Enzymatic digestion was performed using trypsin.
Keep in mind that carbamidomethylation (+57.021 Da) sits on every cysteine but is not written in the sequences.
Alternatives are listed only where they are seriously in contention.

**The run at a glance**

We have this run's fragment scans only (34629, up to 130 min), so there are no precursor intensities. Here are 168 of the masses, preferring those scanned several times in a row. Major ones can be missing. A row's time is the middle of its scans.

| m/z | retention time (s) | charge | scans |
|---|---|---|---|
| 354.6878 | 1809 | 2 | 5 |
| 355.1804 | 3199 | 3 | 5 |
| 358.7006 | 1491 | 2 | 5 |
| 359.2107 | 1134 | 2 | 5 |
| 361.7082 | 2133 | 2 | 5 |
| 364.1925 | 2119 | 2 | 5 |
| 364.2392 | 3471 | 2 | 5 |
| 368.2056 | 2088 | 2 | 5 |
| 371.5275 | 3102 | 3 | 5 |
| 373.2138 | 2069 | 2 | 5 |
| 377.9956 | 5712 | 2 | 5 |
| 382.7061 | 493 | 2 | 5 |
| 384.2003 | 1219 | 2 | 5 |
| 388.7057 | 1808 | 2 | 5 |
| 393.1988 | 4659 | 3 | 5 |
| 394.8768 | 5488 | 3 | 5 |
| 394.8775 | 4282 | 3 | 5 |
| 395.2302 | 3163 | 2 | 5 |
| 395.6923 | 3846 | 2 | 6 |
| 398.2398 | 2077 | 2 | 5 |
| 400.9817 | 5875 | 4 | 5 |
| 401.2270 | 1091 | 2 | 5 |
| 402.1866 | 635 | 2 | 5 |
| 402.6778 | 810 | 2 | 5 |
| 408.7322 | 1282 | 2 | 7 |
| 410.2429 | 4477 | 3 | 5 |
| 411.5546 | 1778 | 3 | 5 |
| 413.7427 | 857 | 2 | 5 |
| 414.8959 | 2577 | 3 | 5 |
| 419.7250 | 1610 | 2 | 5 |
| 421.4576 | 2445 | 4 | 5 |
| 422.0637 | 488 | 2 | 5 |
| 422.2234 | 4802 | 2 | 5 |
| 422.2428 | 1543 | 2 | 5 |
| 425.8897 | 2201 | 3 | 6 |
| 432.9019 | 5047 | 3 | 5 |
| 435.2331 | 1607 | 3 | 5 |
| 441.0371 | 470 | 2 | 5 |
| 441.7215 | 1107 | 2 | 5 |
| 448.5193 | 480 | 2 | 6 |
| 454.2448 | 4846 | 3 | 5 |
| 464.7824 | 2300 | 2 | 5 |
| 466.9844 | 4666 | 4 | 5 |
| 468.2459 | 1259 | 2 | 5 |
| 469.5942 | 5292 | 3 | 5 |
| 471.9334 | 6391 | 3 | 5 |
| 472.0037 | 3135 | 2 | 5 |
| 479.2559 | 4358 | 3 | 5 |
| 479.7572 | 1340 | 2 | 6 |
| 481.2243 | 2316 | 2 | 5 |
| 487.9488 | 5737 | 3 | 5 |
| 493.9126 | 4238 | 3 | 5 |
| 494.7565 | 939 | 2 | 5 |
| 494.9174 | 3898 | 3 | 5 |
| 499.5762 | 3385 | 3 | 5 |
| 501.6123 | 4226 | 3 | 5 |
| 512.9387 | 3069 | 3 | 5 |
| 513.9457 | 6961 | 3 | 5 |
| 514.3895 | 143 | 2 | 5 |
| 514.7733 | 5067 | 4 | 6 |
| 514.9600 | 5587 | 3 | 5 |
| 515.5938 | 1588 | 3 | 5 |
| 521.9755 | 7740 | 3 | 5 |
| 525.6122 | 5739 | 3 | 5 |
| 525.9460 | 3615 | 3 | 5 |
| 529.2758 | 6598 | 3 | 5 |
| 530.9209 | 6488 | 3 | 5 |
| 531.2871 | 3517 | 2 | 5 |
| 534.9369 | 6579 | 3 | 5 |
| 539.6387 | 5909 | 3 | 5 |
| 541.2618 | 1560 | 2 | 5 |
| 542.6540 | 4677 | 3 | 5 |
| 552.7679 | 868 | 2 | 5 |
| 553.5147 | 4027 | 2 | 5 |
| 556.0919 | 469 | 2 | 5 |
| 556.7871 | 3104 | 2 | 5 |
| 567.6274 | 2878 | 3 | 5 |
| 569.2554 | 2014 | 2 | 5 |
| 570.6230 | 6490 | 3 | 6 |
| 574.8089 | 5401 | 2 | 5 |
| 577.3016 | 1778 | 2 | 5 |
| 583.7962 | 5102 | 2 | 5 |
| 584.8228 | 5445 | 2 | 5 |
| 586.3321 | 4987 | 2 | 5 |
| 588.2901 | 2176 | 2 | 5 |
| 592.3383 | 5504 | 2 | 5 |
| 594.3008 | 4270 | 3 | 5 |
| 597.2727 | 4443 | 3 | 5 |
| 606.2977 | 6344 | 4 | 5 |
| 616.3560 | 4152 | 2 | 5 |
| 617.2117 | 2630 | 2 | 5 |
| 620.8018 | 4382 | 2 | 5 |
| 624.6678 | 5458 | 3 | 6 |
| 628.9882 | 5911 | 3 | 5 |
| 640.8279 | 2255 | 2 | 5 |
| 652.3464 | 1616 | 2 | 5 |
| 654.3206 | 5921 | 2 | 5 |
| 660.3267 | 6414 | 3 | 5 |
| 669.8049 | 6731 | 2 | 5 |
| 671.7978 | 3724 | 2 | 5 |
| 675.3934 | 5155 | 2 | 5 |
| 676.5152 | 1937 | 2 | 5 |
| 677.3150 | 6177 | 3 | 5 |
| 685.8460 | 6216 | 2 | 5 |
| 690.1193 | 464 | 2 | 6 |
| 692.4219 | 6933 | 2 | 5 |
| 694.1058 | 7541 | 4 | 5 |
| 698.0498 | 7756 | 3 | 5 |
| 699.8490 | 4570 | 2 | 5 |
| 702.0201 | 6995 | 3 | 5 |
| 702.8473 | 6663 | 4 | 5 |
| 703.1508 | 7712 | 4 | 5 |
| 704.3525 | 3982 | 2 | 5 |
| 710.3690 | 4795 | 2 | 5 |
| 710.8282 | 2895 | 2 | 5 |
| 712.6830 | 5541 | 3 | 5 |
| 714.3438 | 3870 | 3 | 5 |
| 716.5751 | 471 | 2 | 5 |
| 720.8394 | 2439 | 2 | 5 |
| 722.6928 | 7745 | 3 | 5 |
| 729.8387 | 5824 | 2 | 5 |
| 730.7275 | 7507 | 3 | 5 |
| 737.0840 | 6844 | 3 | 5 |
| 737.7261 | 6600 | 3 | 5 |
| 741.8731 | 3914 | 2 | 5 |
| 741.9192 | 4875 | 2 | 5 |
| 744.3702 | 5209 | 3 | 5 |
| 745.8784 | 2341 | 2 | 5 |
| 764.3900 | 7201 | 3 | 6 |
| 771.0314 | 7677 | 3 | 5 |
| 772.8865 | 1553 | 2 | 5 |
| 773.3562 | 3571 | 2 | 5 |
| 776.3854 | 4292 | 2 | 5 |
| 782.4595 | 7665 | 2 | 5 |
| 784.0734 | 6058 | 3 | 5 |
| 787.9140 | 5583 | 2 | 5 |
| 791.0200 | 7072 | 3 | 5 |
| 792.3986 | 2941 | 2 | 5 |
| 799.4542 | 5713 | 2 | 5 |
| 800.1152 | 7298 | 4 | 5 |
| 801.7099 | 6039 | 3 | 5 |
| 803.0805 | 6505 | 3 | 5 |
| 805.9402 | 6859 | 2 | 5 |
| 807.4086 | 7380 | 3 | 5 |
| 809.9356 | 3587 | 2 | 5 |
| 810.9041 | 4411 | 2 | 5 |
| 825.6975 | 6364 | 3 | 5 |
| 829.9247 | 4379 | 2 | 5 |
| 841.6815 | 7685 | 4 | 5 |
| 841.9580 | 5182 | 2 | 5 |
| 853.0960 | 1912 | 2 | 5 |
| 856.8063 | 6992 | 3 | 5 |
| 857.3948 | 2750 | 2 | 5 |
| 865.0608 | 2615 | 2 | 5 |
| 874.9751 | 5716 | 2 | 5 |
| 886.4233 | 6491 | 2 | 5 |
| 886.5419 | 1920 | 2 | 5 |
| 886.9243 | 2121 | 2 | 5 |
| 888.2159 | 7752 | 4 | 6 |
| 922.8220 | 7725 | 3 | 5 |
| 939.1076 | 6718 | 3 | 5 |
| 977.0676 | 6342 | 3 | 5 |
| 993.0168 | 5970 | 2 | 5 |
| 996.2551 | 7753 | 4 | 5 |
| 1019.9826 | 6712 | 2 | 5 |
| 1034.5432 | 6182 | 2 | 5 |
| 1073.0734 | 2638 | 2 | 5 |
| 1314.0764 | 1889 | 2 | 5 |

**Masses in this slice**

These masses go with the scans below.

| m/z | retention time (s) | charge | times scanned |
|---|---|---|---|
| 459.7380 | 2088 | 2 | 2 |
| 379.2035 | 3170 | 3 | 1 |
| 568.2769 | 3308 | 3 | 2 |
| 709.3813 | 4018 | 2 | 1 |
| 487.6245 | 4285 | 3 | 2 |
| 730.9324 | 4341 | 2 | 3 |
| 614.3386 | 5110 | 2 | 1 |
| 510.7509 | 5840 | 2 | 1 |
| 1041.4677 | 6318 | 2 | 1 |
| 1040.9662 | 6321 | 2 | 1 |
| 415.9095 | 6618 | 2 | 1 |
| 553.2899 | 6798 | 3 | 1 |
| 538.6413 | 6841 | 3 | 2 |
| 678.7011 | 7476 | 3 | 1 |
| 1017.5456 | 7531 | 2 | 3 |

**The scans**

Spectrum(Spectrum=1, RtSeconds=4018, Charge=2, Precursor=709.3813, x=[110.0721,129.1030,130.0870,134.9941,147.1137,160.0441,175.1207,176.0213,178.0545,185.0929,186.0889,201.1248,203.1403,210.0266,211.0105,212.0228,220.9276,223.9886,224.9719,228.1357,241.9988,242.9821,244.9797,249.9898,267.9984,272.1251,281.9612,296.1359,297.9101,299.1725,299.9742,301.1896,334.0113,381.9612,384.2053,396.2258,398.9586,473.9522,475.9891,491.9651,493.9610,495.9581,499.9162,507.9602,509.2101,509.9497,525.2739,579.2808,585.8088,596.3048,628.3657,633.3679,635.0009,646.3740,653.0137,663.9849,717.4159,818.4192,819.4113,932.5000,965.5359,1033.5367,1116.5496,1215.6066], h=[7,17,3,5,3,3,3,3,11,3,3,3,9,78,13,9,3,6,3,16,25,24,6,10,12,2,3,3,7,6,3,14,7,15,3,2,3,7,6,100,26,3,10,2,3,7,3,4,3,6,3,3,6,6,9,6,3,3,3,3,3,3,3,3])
Candidates, best first:
#1 LNADSTVASKEVLA (80%)
Peaks accounted for:
| m/z | ion |
|---|---|
| 228.14 | b2 |
| 203.14 | y2 |
| 299.17 | b3 |
| 646.37 | y6 |
| 1116.55 | b11 |
| 717.42 | y7 |
| 1215.61 | b12 |
| 628.37 | y6-H2O |

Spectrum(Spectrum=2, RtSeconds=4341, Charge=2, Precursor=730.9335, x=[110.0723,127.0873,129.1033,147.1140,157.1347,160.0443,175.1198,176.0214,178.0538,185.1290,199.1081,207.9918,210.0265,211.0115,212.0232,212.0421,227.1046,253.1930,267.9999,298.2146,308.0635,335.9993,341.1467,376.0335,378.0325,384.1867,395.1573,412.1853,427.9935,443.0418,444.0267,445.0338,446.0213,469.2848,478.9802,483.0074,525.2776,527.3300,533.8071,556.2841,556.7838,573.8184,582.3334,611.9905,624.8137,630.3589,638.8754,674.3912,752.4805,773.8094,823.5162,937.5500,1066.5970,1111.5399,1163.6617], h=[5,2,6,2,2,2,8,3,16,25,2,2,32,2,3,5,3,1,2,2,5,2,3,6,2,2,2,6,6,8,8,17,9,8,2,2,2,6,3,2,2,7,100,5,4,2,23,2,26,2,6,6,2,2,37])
Candidates, best first:
#1 IALPENAPKPAAIR (99%)
Peaks accounted for:
| m/z | ion |
|---|---|
| 582.33 | y11^2 |
| 1163.66 | y11 |
| 752.48 | y7 |
| 185.13 | b2 |
| 638.88 | y12^2 |
| 469.28 | y9^2 |
| 175.12 | y1 |
| 573.82 | y11-NH3^2 |
| 412.19 | internal-PENA |
| 527.33 | y5 |
| 937.55 | y9 |
| 823.52 | y8 |
| 533.81 | y10^2 |
| 341.15 | internal-PEN |
| 227.10 | internal-PE |
| 674.39 | y13^2 |
| 157.13 | a2 |
| 1066.60 | y10 |
| 630.36 | y12-NH3^2 |
| 199.11 | internal-PE-CO |
| 298.21 | b3 |

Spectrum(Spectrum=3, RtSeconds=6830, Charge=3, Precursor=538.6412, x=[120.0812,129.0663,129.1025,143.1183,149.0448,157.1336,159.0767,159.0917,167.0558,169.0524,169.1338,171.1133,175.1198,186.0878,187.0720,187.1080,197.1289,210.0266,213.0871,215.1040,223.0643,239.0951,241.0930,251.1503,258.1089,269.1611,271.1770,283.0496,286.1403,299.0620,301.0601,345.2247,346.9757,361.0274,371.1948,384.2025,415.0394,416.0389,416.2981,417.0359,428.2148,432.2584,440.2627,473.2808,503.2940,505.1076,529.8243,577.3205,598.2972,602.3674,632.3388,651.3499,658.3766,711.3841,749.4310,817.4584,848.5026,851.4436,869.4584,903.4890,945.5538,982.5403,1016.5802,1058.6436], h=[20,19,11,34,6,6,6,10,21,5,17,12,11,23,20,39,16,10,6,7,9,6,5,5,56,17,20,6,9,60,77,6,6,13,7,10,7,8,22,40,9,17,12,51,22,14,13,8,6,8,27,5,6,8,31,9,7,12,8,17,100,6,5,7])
Candidates, best first:
#1 GAGLDAALPVFADLRK (99%)
Peaks accounted for:
| m/z | ion |
|---|---|
| 945.55 | y8 |
| 258.11 | internal-DAA |
| 473.28 | y8^2 |
| 749.43 | y6 |
| 186.09 | b3 |
| 416.30 | y3 |
| 120.08 | Imm-F |
| 129.07 | b2 |
| 529.82 | y9^2 |
| 129.10 | y1-H2O |
| 286.14 | internal-GLD |
| 602.37 | y5 |
| 371.19 | internal-LDAA |
| 848.50 | y7 |
| 1058.64 | y9 |
| 658.38 | y12^2 |
| 651.35 | b8-H2O |

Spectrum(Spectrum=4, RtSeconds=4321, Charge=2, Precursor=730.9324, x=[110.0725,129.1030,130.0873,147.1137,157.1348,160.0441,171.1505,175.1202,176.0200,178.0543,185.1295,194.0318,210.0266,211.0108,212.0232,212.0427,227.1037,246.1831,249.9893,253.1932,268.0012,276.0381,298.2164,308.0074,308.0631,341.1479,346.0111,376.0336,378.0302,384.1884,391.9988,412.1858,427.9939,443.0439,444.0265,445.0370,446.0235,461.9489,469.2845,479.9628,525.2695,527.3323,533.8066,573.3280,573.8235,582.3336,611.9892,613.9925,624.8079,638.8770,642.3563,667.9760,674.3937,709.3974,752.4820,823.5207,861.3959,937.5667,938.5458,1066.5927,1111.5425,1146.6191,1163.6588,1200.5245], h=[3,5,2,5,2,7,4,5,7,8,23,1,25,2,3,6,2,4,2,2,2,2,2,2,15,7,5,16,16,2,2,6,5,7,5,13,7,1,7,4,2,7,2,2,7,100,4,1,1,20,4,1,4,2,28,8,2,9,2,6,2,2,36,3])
The same precursor as scan 2 and at about the same time. The peaks in common include scan 2's y8, y9, y9^2, y10^2, y11, y11^2, y12^2 and y13^2.
Candidates, best first:
#1 IALPENAPKPAAIR (99%)
Peaks accounted for:
| m/z | ion |
|---|---|
| 582.33 | y11^2 |
| 1163.66 | y11 |
| 752.48 | y7 |
| 185.13 | b2 |
| 638.88 | y12^2 |
| 937.57 | y9 |
| 823.52 | y8 |
| 527.33 | y5 |
| 469.28 | y9^2 |
| 573.82 | y11-NH3^2 |
| 341.15 | internal-PEN |
| 412.19 | internal-PENA |
| 175.12 | y1 |
| 674.39 | y13^2 |
| 157.13 | a2 |
| 227.10 | internal-PE |
| 709.40 | b7 |
| 533.81 | y10^2 |
| 573.33 | y11-H2O^2 |
| 298.22 | b3 |

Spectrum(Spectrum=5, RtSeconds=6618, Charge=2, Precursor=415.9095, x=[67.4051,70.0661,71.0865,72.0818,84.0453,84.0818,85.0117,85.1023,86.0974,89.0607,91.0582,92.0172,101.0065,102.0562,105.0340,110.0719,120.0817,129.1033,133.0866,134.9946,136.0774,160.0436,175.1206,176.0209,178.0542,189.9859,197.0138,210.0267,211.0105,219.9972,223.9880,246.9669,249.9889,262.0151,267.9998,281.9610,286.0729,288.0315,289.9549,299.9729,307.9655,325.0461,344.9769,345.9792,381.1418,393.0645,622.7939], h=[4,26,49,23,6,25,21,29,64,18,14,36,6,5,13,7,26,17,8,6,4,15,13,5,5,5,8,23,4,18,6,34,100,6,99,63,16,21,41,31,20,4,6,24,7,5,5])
Candidates, best first: none found

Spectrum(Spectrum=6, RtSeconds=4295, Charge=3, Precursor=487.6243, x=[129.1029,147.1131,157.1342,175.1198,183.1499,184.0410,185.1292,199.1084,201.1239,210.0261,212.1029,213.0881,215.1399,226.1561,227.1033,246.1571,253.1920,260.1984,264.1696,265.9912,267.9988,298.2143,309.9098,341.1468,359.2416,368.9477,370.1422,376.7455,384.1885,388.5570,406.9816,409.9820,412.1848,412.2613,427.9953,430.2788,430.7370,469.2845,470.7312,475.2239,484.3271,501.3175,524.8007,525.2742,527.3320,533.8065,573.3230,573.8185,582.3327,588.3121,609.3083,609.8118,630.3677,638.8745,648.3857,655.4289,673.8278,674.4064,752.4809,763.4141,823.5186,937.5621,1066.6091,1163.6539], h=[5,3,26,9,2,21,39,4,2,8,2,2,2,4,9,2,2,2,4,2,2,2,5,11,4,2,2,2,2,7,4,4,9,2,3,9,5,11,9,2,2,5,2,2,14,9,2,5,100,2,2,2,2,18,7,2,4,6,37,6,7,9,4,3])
The same neutral mass as scan 4, in a different charge state and at about the same time. Recurring here: that scan's y7, y8, y9, y9^2, y10^2, y11, y11^2 and y12^2.
Candidates, best first:
#1 IALPENAPKPAAIR (99%)
Peaks accounted for:
| m/z | ion |
|---|---|
| 582.33 | y11^2 |
| 185.13 | b2 |
| 752.48 | y7 |
| 157.13 | a2 |
| 638.87 | y12^2 |
| 527.33 | y5 |
| 469.28 | y9^2 |
| 341.15 | internal-PEN |
| 412.18 | internal-PENA |
| 175.12 | y1 |
| 430.28 | y4 |
| 937.56 | y9 |
| 227.10 | internal-PE |
| 533.81 | y10^2 |
| 388.56 | y11^3 |
| 823.52 | y8 |
| 573.82 | y11-NH3^2 |
| 199.11 | internal-PE-CO |
| 359.24 | y3 |
| 226.16 | internal-PK |
| 1066.61 | y10 |
| 264.17 | y5^2 |
| 1163.65 | y11 |
| 524.80 | y10-H2O^2 |
| 630.37 | y12-NH3^2 |
| 298.21 | b3 |
| 655.43 | y6 |
| 376.75 | y7^2 |
| 412.26 | y8^2 |
| 573.32 | y11-H2O^2 |

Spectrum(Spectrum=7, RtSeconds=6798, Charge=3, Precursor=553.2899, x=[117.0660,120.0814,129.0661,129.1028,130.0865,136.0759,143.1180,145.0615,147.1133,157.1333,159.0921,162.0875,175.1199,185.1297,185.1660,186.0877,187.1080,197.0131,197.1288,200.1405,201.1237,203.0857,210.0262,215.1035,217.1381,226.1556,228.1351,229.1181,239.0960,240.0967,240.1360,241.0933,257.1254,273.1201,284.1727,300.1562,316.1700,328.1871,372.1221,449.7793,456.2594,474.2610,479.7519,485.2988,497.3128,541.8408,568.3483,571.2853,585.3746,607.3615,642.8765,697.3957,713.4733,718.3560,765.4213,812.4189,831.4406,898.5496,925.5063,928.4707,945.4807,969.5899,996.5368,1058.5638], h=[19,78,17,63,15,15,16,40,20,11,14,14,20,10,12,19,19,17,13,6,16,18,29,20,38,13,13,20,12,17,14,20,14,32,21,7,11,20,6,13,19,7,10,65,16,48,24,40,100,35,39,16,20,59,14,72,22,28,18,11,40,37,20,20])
Candidates, best first:
#1 SGQIDVLNLFDTAHK (99%)
Peaks accounted for:
| m/z | ion |
|---|---|
| 120.08 | Imm-F |
| 129.10 | y1-H2O |
| 718.36 | y6 |
| 571.29 | y5 |
| 945.48 | y8 |
| 145.06 | b2 |
| 273.12 | b3 |
| 831.44 | y7 |
| 284.17 | y2 |
| 1058.56 | y9 |
| 328.19 | internal-IDV |
| 147.11 | y1 |
| 456.26 | y4 |
| 117.07 | a2 |
| 130.09 | y1-NH3 |
Probable co-eluting peptide: KPTVAAEDLAMIAGQKPVITR, charge 4, m/z 553.06; its peaks: y1 175.12, b2 226.16, b5 497.31, b6 568.35, y5 585.37, y6 713.47, b8 812.42, y8 898.55, b9 925.51, y9 969.59, b10 996.54

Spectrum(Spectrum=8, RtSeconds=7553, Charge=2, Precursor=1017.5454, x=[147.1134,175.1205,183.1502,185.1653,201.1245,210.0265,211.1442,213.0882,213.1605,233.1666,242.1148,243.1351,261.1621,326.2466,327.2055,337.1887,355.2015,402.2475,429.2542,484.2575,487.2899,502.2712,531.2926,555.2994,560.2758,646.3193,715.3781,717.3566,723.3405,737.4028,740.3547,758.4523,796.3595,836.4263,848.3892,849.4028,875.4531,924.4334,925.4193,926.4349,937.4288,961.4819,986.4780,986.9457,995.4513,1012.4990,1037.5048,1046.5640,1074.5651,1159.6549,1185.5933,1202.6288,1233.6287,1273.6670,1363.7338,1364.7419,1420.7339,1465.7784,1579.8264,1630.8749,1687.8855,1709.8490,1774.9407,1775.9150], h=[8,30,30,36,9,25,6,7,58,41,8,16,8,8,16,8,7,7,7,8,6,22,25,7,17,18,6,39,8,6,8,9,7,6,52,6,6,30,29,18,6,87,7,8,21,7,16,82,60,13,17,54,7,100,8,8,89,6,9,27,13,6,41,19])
Candidates, best first:
#1 IVLEDTGFIPILYYSYK (99%)
Peaks accounted for:
| m/z | ion |
|---|---|
| 1046.56 | y8 |
| 213.16 | b2 |
| 185.17 | a2 |
| 560.28 | y4 |
| 1159.65 | y9 |
| 1579.83 | y13 |
| 723.34 | y5 |
| 1364.74 | y11+i |
| 1363.73 | y11 |
| 326.25 | b3 |
| 147.11 | y1 |
| 875.45 | b8 |
| 836.43 | y6 |

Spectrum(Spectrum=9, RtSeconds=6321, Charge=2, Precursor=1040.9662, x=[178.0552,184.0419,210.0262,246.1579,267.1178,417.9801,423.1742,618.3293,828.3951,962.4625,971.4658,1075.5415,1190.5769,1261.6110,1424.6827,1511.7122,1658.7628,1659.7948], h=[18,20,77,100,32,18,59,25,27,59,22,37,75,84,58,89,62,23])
Candidates, best first:
#1 MYQFSYADIQTDSVADAR (99%)
Peaks accounted for:
| m/z | ion |
|---|---|
| 246.16 | y2 |
| 1511.71 | y14 |
| 1261.61 | y12 |
| 1190.58 | y11 |
| 1658.76 | y15 |
| 423.17 | b3 |
| 962.46 | y9 |
| 1424.68 | y13 |
| 1075.54 | y10 |
| 267.12 | a2 |
| 618.33 | y6 |

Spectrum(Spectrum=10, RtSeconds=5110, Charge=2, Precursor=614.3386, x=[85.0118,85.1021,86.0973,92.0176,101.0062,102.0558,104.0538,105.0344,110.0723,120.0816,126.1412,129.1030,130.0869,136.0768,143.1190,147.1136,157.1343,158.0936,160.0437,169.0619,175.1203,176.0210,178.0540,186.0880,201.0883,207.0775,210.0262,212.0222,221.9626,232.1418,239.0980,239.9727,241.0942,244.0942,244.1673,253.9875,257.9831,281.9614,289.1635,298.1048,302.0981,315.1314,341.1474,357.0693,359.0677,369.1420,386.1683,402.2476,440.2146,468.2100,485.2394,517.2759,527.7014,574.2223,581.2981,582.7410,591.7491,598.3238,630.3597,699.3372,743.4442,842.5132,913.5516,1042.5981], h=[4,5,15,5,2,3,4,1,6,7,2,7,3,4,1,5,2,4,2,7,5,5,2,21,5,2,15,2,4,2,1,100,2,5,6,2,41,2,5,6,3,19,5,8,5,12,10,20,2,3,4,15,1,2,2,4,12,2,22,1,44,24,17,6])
Candidates, best first:
#1 ANEAVLIDIGGR (99%)
Peaks accounted for:
| m/z | ion |
|---|---|
| 743.44 | y7 |
| 842.51 | y8 |
| 630.36 | y6 |
| 186.09 | b2 |
| 402.25 | y4 |
| 315.13 | b3 |
| 913.55 | y9 |
| 86.10 | Imm-L/I |
| 517.28 | y5 |
| 369.14 | b4-NH3 |
| 386.17 | b4 |
| 169.06 | b2-NH3 |
| 1042.60 | y10 |
| 298.10 | b3-NH3 |
| 289.16 | y3 |
| 175.12 | y1 |
| 244.09 | internal-NE |
| 201.09 | internal-EA |
| 158.09 | a2 |
| 485.24 | b5 |
| 102.06 | Imm-E |
| 468.21 | b5-NH3 |
| 581.30 | b6-NH3 |
| 232.14 | y2 |
| 598.32 | b6 |

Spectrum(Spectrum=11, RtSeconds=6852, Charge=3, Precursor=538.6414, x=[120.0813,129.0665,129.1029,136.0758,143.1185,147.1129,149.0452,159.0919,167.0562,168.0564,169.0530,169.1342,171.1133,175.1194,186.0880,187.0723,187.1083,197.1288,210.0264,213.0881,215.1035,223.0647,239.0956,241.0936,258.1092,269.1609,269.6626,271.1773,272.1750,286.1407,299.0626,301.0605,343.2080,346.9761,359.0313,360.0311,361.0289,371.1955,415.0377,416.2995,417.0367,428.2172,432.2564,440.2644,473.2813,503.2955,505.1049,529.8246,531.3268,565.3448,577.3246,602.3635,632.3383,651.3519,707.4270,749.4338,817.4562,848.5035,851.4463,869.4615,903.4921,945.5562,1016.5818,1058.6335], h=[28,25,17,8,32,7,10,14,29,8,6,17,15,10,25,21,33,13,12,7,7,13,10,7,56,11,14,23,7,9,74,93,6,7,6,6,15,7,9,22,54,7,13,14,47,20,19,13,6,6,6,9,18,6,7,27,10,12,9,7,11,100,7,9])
Same precursor as scan 3 and at about the same time. Shared peaks include scan 3's y3, y5, y6, y7, y8, y8^2, y9 and y9^2.
Candidates, best first:
#1 GAGLDAALPVFADLRK (99%)
Peaks accounted for:
| m/z | ion |
|---|---|
| 945.56 | y8 |
| 258.11 | internal-DAA |
| 473.28 | y8^2 |
| 120.08 | Imm-F |
| 749.43 | y6 |
| 129.07 | b2 |
| 186.09 | b3 |
| 416.30 | y3 |
| 129.10 | y1-H2O |
| 529.82 | y9^2 |
| 848.50 | y7 |
| 286.14 | internal-GLD |
| 1058.63 | y9 |
| 602.36 | y5 |
| 147.11 | y1 |
| 371.20 | internal-LDAA |
| 651.35 | b8-H2O |
| 531.33 | y4 |
| 565.34 | y10^2 |

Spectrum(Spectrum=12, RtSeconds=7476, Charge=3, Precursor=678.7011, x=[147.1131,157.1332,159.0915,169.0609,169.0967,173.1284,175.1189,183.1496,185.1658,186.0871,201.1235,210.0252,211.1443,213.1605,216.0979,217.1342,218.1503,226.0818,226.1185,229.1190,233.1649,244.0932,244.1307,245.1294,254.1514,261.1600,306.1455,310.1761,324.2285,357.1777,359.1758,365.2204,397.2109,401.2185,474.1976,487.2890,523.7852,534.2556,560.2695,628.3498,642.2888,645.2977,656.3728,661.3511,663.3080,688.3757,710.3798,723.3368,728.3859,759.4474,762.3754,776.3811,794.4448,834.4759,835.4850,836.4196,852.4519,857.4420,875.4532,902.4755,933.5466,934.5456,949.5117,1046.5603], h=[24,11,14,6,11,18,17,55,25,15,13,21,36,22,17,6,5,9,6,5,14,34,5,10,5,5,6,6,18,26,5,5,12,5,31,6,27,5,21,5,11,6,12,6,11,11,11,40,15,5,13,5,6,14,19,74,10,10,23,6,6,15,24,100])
The same neutral mass as scan 8, at another charge. Shared peaks include scan 8's b2, b8, y1, y4, y5, y6 and y8.
Candidates, best first:
#1 IVLEDTGFIPILYYSYK (99%)
Peaks accounted for:
| m/z | ion |
|---|---|
| 1046.56 | y8 |
| 836.42 | y6 |
| 183.15 | internal-IP-CO |
| 723.34 | y5 |
| 211.14 | internal-IP |
| 523.79 | y8^2 |
| 185.17 | a2 |
| 949.51 | y7 |
| 147.11 | y1 |
| 875.45 | b8 |
| 213.16 | b2 |
| 560.27 | y4 |
| 324.23 | internal-IPI |
| 728.39 | b7 |
| 233.16 | internal-FI-CO |
| 397.21 | y3 |
| 710.38 | b7-H2O |
| 857.44 | b8-H2O |
| 310.18 | y2 |
| 902.48 | y15-H2O^2 |
| 306.15 | internal-TGF |
| 261.16 | internal-FI |
Probable co-eluting peptide: NEIPFNDPAVVGALDIFAK, charge 3, m/z 677.36; its peaks: y2 218.15, b2 244.09, b3 357.18, y3 365.22, y8 834.48, y9 933.55

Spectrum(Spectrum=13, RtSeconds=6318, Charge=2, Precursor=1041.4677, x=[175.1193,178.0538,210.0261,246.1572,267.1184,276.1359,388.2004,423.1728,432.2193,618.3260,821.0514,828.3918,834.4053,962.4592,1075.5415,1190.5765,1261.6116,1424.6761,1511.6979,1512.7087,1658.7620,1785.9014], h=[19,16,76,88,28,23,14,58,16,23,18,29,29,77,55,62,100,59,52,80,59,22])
Candidates, best first:
#1 MYQFSYADIQTDSVADAR as its M+1 isotope (99%)
Peaks accounted for:
| m/z | ion |
|---|---|
| 1261.61 | y12 |
| 246.16 | y2 |
| 1512.71 | y14+i |
| 962.46 | y9 |
| 1190.58 | y11 |
| 1424.68 | y13 |
| 1658.76 | y15 |
| 423.17 | b3 |
| 1075.54 | y10 |
| 1511.70 | y14 |
| 834.41 | y8 |
| 267.12 | a2 |
| 276.14 | internal-QF |
| 618.33 | y6 |
| 175.12 | y1 |
| 432.22 | y4 |

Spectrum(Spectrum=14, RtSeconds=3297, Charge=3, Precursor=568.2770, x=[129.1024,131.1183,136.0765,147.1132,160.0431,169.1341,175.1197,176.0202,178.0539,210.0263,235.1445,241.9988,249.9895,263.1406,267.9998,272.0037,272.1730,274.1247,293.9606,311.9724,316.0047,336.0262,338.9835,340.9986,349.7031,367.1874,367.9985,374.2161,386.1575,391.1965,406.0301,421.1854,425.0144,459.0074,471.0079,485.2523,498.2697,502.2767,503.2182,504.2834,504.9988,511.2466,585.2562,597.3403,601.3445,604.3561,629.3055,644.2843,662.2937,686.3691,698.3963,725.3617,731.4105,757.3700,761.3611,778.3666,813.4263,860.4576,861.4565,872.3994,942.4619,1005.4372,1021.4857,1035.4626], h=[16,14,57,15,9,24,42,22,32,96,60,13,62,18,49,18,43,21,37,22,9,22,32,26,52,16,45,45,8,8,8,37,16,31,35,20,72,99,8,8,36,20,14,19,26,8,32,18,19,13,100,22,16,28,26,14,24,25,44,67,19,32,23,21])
Candidates, best first:
#1 GPHEPGSVEDPVQGAAR (99%)
Peaks accounted for:
| m/z | ion |
|---|---|
| 698.40 | y7 |
| 502.28 | y5 |
| 872.40 | b9-H2O |
| 349.70 | y7^2 |
| 374.22 | y4 |
| 175.12 | y1 |
| 421.19 | b4 |
| 1005.44 | b10 |
| 761.36 | b8 |
| 601.34 | y6 |
| 813.43 | y8 |
| 485.25 | y5-NH3 |
| 942.46 | y9 |
| 662.29 | b7 |
| 644.28 | b7-H2O |
| 585.26 | internal-PGSVED |
| 503.22 | b10^2 |

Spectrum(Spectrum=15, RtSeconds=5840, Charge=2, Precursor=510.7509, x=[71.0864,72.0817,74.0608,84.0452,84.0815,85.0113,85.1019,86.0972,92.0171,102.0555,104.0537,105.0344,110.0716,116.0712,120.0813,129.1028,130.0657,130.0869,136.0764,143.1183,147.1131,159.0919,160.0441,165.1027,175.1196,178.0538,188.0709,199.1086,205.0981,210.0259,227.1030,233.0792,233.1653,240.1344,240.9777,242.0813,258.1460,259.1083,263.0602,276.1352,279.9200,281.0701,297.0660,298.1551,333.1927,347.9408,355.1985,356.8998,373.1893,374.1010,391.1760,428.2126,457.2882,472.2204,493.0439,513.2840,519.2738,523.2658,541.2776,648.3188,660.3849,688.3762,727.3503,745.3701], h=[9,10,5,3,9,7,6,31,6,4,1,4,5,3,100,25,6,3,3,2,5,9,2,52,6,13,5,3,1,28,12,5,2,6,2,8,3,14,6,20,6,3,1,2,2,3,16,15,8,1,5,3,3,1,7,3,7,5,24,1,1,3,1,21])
Candidates, best first:
#1 FQPEKWW (99%)
Peaks accounted for:
| m/z | ion |
|---|---|
| 120.08 | Imm-F |
| 541.28 | internal-PEKW |
| 745.37 | y5 |
| 276.14 | b2 |
| 355.20 | internal-PEK |
| 259.11 | b2-NH3 |
| 84.08 | Imm-K-NH3 |
| 159.09 | Imm-W |
| 373.19 | b3 |
| 519.27 | y3 |
| 391.18 | y2 |
| 102.06 | Imm-E |
| 428.21 | y6-H2O^2 |
| 84.05 | Imm-E-H2O |
| 648.32 | y4 |
| 205.10 | y1 |

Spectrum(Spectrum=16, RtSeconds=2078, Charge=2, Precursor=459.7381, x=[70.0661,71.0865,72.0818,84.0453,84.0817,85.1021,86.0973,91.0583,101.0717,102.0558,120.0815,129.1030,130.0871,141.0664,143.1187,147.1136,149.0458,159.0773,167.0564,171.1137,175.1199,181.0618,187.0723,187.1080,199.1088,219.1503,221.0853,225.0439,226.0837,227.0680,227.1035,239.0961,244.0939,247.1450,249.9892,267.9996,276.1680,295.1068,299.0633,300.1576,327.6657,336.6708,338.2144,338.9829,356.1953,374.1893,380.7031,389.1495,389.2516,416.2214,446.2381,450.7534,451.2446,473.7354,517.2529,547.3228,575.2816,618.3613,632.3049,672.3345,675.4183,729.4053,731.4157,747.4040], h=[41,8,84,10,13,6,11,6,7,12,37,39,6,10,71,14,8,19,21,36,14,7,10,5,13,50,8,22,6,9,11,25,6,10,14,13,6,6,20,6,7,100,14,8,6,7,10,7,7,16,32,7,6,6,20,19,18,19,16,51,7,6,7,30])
Candidates, best first:
#1 FVPESSPR (95%)
Peaks accounted for:
| m/z | ion |
|---|---|
| 336.67 | y6^2 |
| 72.08 | Imm-V |
| 672.33 | y6 |
| 219.15 | a2 |
| 70.07 | Imm-P |
| 120.08 | Imm-F |
| 446.24 | y4 |
| 575.28 | y5 |
| 175.12 | y1 |
| 102.06 | Imm-E |
| 247.15 | b2 |
| 84.05 | Imm-E-H2O |
| 327.67 | y6-H2O^2 |
Probable co-eluting peptide: AVEAGTLTR, charge 2, m/z 459.26; its peaks: b2 171.11, y2 276.17, b3 300.16, y3 389.25, y5 547.32, y6 618.36, y7 747.40

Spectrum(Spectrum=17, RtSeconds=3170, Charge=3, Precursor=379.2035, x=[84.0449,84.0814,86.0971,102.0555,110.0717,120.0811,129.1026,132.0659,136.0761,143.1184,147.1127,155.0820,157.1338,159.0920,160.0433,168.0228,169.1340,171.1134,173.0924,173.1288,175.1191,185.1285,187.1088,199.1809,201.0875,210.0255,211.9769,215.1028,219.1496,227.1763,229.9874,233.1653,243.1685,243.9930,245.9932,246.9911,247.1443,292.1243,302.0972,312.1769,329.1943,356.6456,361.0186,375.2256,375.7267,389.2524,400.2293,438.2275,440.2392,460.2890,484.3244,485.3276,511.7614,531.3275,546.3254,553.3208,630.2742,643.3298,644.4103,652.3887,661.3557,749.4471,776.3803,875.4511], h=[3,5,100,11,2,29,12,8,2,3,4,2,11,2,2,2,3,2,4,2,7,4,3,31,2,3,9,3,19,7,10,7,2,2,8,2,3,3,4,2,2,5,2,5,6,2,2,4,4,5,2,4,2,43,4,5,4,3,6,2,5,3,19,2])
Candidates, best first:
#1 IFVDDGDKVK (99%)
Peaks accounted for:
| m/z | ion |
|---|---|
| 86.10 | Imm-L/I |
| 120.08 | Imm-F |
| 776.38 | y7 |
| 129.10 | y1-H2O |
| 233.17 | a2 |
| 661.36 | y6 |
| 84.08 | Imm-K-NH3 |
| 546.33 | y5 |
| 438.23 | y8^2 |
| 147.11 | y1 |
| 875.45 | y8 |
| 511.76 | y9^2 |

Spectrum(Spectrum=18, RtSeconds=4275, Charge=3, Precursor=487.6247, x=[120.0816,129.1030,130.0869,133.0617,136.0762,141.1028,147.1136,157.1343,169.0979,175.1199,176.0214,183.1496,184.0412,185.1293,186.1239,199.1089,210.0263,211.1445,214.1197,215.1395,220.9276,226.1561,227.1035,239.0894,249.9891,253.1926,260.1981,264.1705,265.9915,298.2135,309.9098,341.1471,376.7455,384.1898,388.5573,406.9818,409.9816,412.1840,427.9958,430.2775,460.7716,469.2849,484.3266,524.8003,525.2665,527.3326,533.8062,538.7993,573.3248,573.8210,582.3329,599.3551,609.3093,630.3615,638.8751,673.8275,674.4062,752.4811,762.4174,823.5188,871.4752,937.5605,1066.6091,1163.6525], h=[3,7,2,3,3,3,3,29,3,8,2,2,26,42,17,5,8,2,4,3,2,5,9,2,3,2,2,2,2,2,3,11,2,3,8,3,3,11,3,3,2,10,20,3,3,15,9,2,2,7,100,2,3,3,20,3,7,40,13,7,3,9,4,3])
Same neutral mass as scan 2, in a different charge state. Shared peaks include scan 2's y8, y9, y9^2, y10, y10^2, y11, y11^2 and y12^2.
Candidates, best first:
#1 IALPENAPKPAAIR (99%)
Peaks accounted for:
| m/z | ion |
|---|---|
| 582.33 | y11^2 |
| 185.13 | b2 |
| 752.48 | y7 |
| 157.13 | a2 |
| 638.88 | y12^2 |
| 527.33 | y5 |
| 341.15 | internal-PEN |
| 412.18 | internal-PENA |
| 469.28 | y9^2 |
| 227.10 | internal-PE |
| 937.56 | y9 |
| 533.81 | y10^2 |
| 175.12 | y1 |
| 388.56 | y11^3 |
| 573.82 | y11-NH3^2 |
| 823.52 | y8 |
| 226.16 | internal-PK |
| 199.11 | internal-PE-CO |
| 1066.61 | y10 |
| 1163.65 | y11 |
| 169.10 | internal-AP |
| 630.36 | y12-NH3^2 |
| 430.28 | y4 |
| 524.80 | y10-H2O^2 |
| 141.10 | internal-AP-CO |
| 264.17 | y5^2 |
| 183.15 | internal-LP-CO |
| 211.14 | internal-LP |
| 460.77 | y9-NH3^2 |
| 376.75 | y7^2 |
| 298.21 | b3 |
| 573.32 | y11-H2O^2 |

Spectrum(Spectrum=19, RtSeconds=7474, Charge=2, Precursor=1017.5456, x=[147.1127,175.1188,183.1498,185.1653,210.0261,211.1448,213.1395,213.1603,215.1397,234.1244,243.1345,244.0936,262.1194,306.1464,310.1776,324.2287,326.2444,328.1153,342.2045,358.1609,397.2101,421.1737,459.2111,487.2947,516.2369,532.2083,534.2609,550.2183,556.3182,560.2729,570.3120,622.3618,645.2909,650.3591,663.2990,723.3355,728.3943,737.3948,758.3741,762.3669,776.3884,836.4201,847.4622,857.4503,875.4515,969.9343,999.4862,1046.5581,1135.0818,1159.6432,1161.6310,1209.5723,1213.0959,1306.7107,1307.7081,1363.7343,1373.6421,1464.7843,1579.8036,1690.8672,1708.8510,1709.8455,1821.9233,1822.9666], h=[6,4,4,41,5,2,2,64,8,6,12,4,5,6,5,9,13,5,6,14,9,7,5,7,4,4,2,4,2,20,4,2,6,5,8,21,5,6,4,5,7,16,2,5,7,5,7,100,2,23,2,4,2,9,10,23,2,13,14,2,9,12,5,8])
Same precursor as scan 8. The peaks in common include that scan's y1, y4, y5, y6, y8, y9, y11 and y13.
Candidates, best first:
#1 IVLEDTGFIPILYYSYK (99%)
Peaks accounted for:
| m/z | ion |
|---|---|
| 1046.56 | y8 |
| 213.16 | b2 |
| 185.17 | a2 |
| 1159.64 | y9 |
| 1363.73 | y11 |
| 723.34 | y5 |
| 560.27 | y4 |
| 836.42 | y6 |
| 358.16 | internal-LED |
| 1579.80 | y13 |
| 326.24 | b3 |
| 1464.78 | y12 |
| 243.13 | internal-LE |
| 1709.85 | y14+i |
| 1307.71 | y10+i |
| 397.21 | y3 |
| 324.23 | internal-IPI |
| 1708.85 | y14 |
| 1306.71 | y10 |
| 215.14 | internal-LE-CO |
| 487.29 | internal-PILY |
| 875.45 | b8 |
| 421.17 | internal-DTGF |
| 147.11 | y1 |
| 342.20 | internal-VLE |
| 306.15 | internal-TGF |
| 650.36 | internal-PILYY |
| 857.45 | b8-H2O |
| 459.21 | internal-LEDT |
| 310.18 | y2 |
| 1821.92 | y15 |
| 183.15 | internal-IP-CO |
| 570.31 | b5 |
| 847.46 | a8 |
| 211.14 | internal-IP |

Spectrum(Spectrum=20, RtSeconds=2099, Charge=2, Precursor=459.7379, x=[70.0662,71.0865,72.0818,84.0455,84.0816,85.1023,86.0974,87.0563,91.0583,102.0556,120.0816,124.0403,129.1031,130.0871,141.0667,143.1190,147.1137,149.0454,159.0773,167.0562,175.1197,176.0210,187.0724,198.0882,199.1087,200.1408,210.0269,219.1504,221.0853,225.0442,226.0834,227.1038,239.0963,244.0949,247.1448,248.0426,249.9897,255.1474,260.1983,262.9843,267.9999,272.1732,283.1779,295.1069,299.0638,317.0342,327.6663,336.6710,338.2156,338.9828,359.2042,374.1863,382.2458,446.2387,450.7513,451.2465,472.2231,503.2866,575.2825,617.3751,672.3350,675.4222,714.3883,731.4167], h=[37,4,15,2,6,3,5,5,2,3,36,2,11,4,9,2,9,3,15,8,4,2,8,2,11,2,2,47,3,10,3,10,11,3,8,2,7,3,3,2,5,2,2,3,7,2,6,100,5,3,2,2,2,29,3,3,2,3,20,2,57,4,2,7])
Same precursor as scan 16 and at about the same time. The peaks in common include scan 16's b2, y1, y4, y5, y6 and y6^2.
Candidates, best first:
#1 FVPESSPR (99%)
Peaks accounted for:
| m/z | ion |
|---|---|
| 336.67 | y6^2 |
| 672.34 | y6 |
| 219.15 | a2 |
| 70.07 | Imm-P |
| 120.08 | Imm-F |
| 446.24 | y4 |
| 575.28 | y5 |
| 72.08 | Imm-V |
| 199.11 | internal-PE-CO |
| 227.10 | internal-PE |
| 247.14 | b2 |
| 327.67 | y6-H2O^2 |
| 175.12 | y1 |
| 255.15 | y2-NH3 |
| 102.06 | Imm-E |
| 84.05 | Imm-E-H2O |
| 272.17 | y2 |
| 359.20 | y3 |

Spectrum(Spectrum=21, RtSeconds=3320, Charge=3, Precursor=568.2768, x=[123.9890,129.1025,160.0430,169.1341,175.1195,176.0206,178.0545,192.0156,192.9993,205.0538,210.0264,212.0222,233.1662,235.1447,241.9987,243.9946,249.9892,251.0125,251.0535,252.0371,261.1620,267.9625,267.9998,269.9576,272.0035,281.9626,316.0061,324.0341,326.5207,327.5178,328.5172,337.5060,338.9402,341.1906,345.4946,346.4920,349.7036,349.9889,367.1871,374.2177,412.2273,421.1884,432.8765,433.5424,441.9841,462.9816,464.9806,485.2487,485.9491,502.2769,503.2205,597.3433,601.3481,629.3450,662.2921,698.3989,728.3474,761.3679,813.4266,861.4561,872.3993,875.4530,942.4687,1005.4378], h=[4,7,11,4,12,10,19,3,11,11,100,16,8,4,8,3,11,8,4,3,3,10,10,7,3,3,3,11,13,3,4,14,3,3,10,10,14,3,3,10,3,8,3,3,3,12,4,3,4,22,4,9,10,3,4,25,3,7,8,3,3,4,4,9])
Same precursor as scan 14 and at about the same time. Recurring here: scan 14's y1, y4, y5, y6, y7, y7^2, y8 and y9.
Candidates, best first:
#1 GPHEPGSVEDPVQGAAR (99%)
Peaks accounted for:
| m/z | ion |
|---|---|
| 698.40 | y7 |
| 502.28 | y5 |
| 349.70 | y7^2 |
| 175.12 | y1 |
| 601.35 | y6 |
| 374.22 | y4 |
| 1005.44 | b10 |
| 813.43 | y8 |
| 421.19 | b4 |
| 761.37 | b8 |
| 662.29 | b7 |
| 503.22 | b10^2 |
| 942.47 | y9 |
| 872.40 | b9-H2O |
| 485.25 | y5-NH3 |
| 341.19 | y7-NH3^2 |

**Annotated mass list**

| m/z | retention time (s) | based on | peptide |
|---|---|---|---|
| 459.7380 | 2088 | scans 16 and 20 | FVPESSPR |
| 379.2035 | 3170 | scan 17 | IFVDDGDKVK |
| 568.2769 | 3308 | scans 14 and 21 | GPHEPGSVEDPVQGAAR |
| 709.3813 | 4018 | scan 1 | LNADSTVASKEVLA (uncertain) |
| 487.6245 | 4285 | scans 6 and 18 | IALPENAPKPAAIR |
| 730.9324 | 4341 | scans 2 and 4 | IALPENAPKPAAIR |
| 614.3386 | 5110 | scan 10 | ANEAVLIDIGGR |
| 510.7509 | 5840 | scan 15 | FQPEKWW |
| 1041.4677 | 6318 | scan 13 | MYQFSYADIQTDSVADAR as its M+1 isotope |
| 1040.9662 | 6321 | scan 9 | MYQFSYADIQTDSVADAR |
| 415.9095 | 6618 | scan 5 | unassigned |
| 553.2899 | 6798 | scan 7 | SGQIDVLNLFDTAHK |
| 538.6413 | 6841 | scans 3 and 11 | GAGLDAALPVFADLRK |
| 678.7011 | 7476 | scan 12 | IVLEDTGFIPILYYSYK |
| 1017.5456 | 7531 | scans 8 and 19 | IVLEDTGFIPILYYSYK |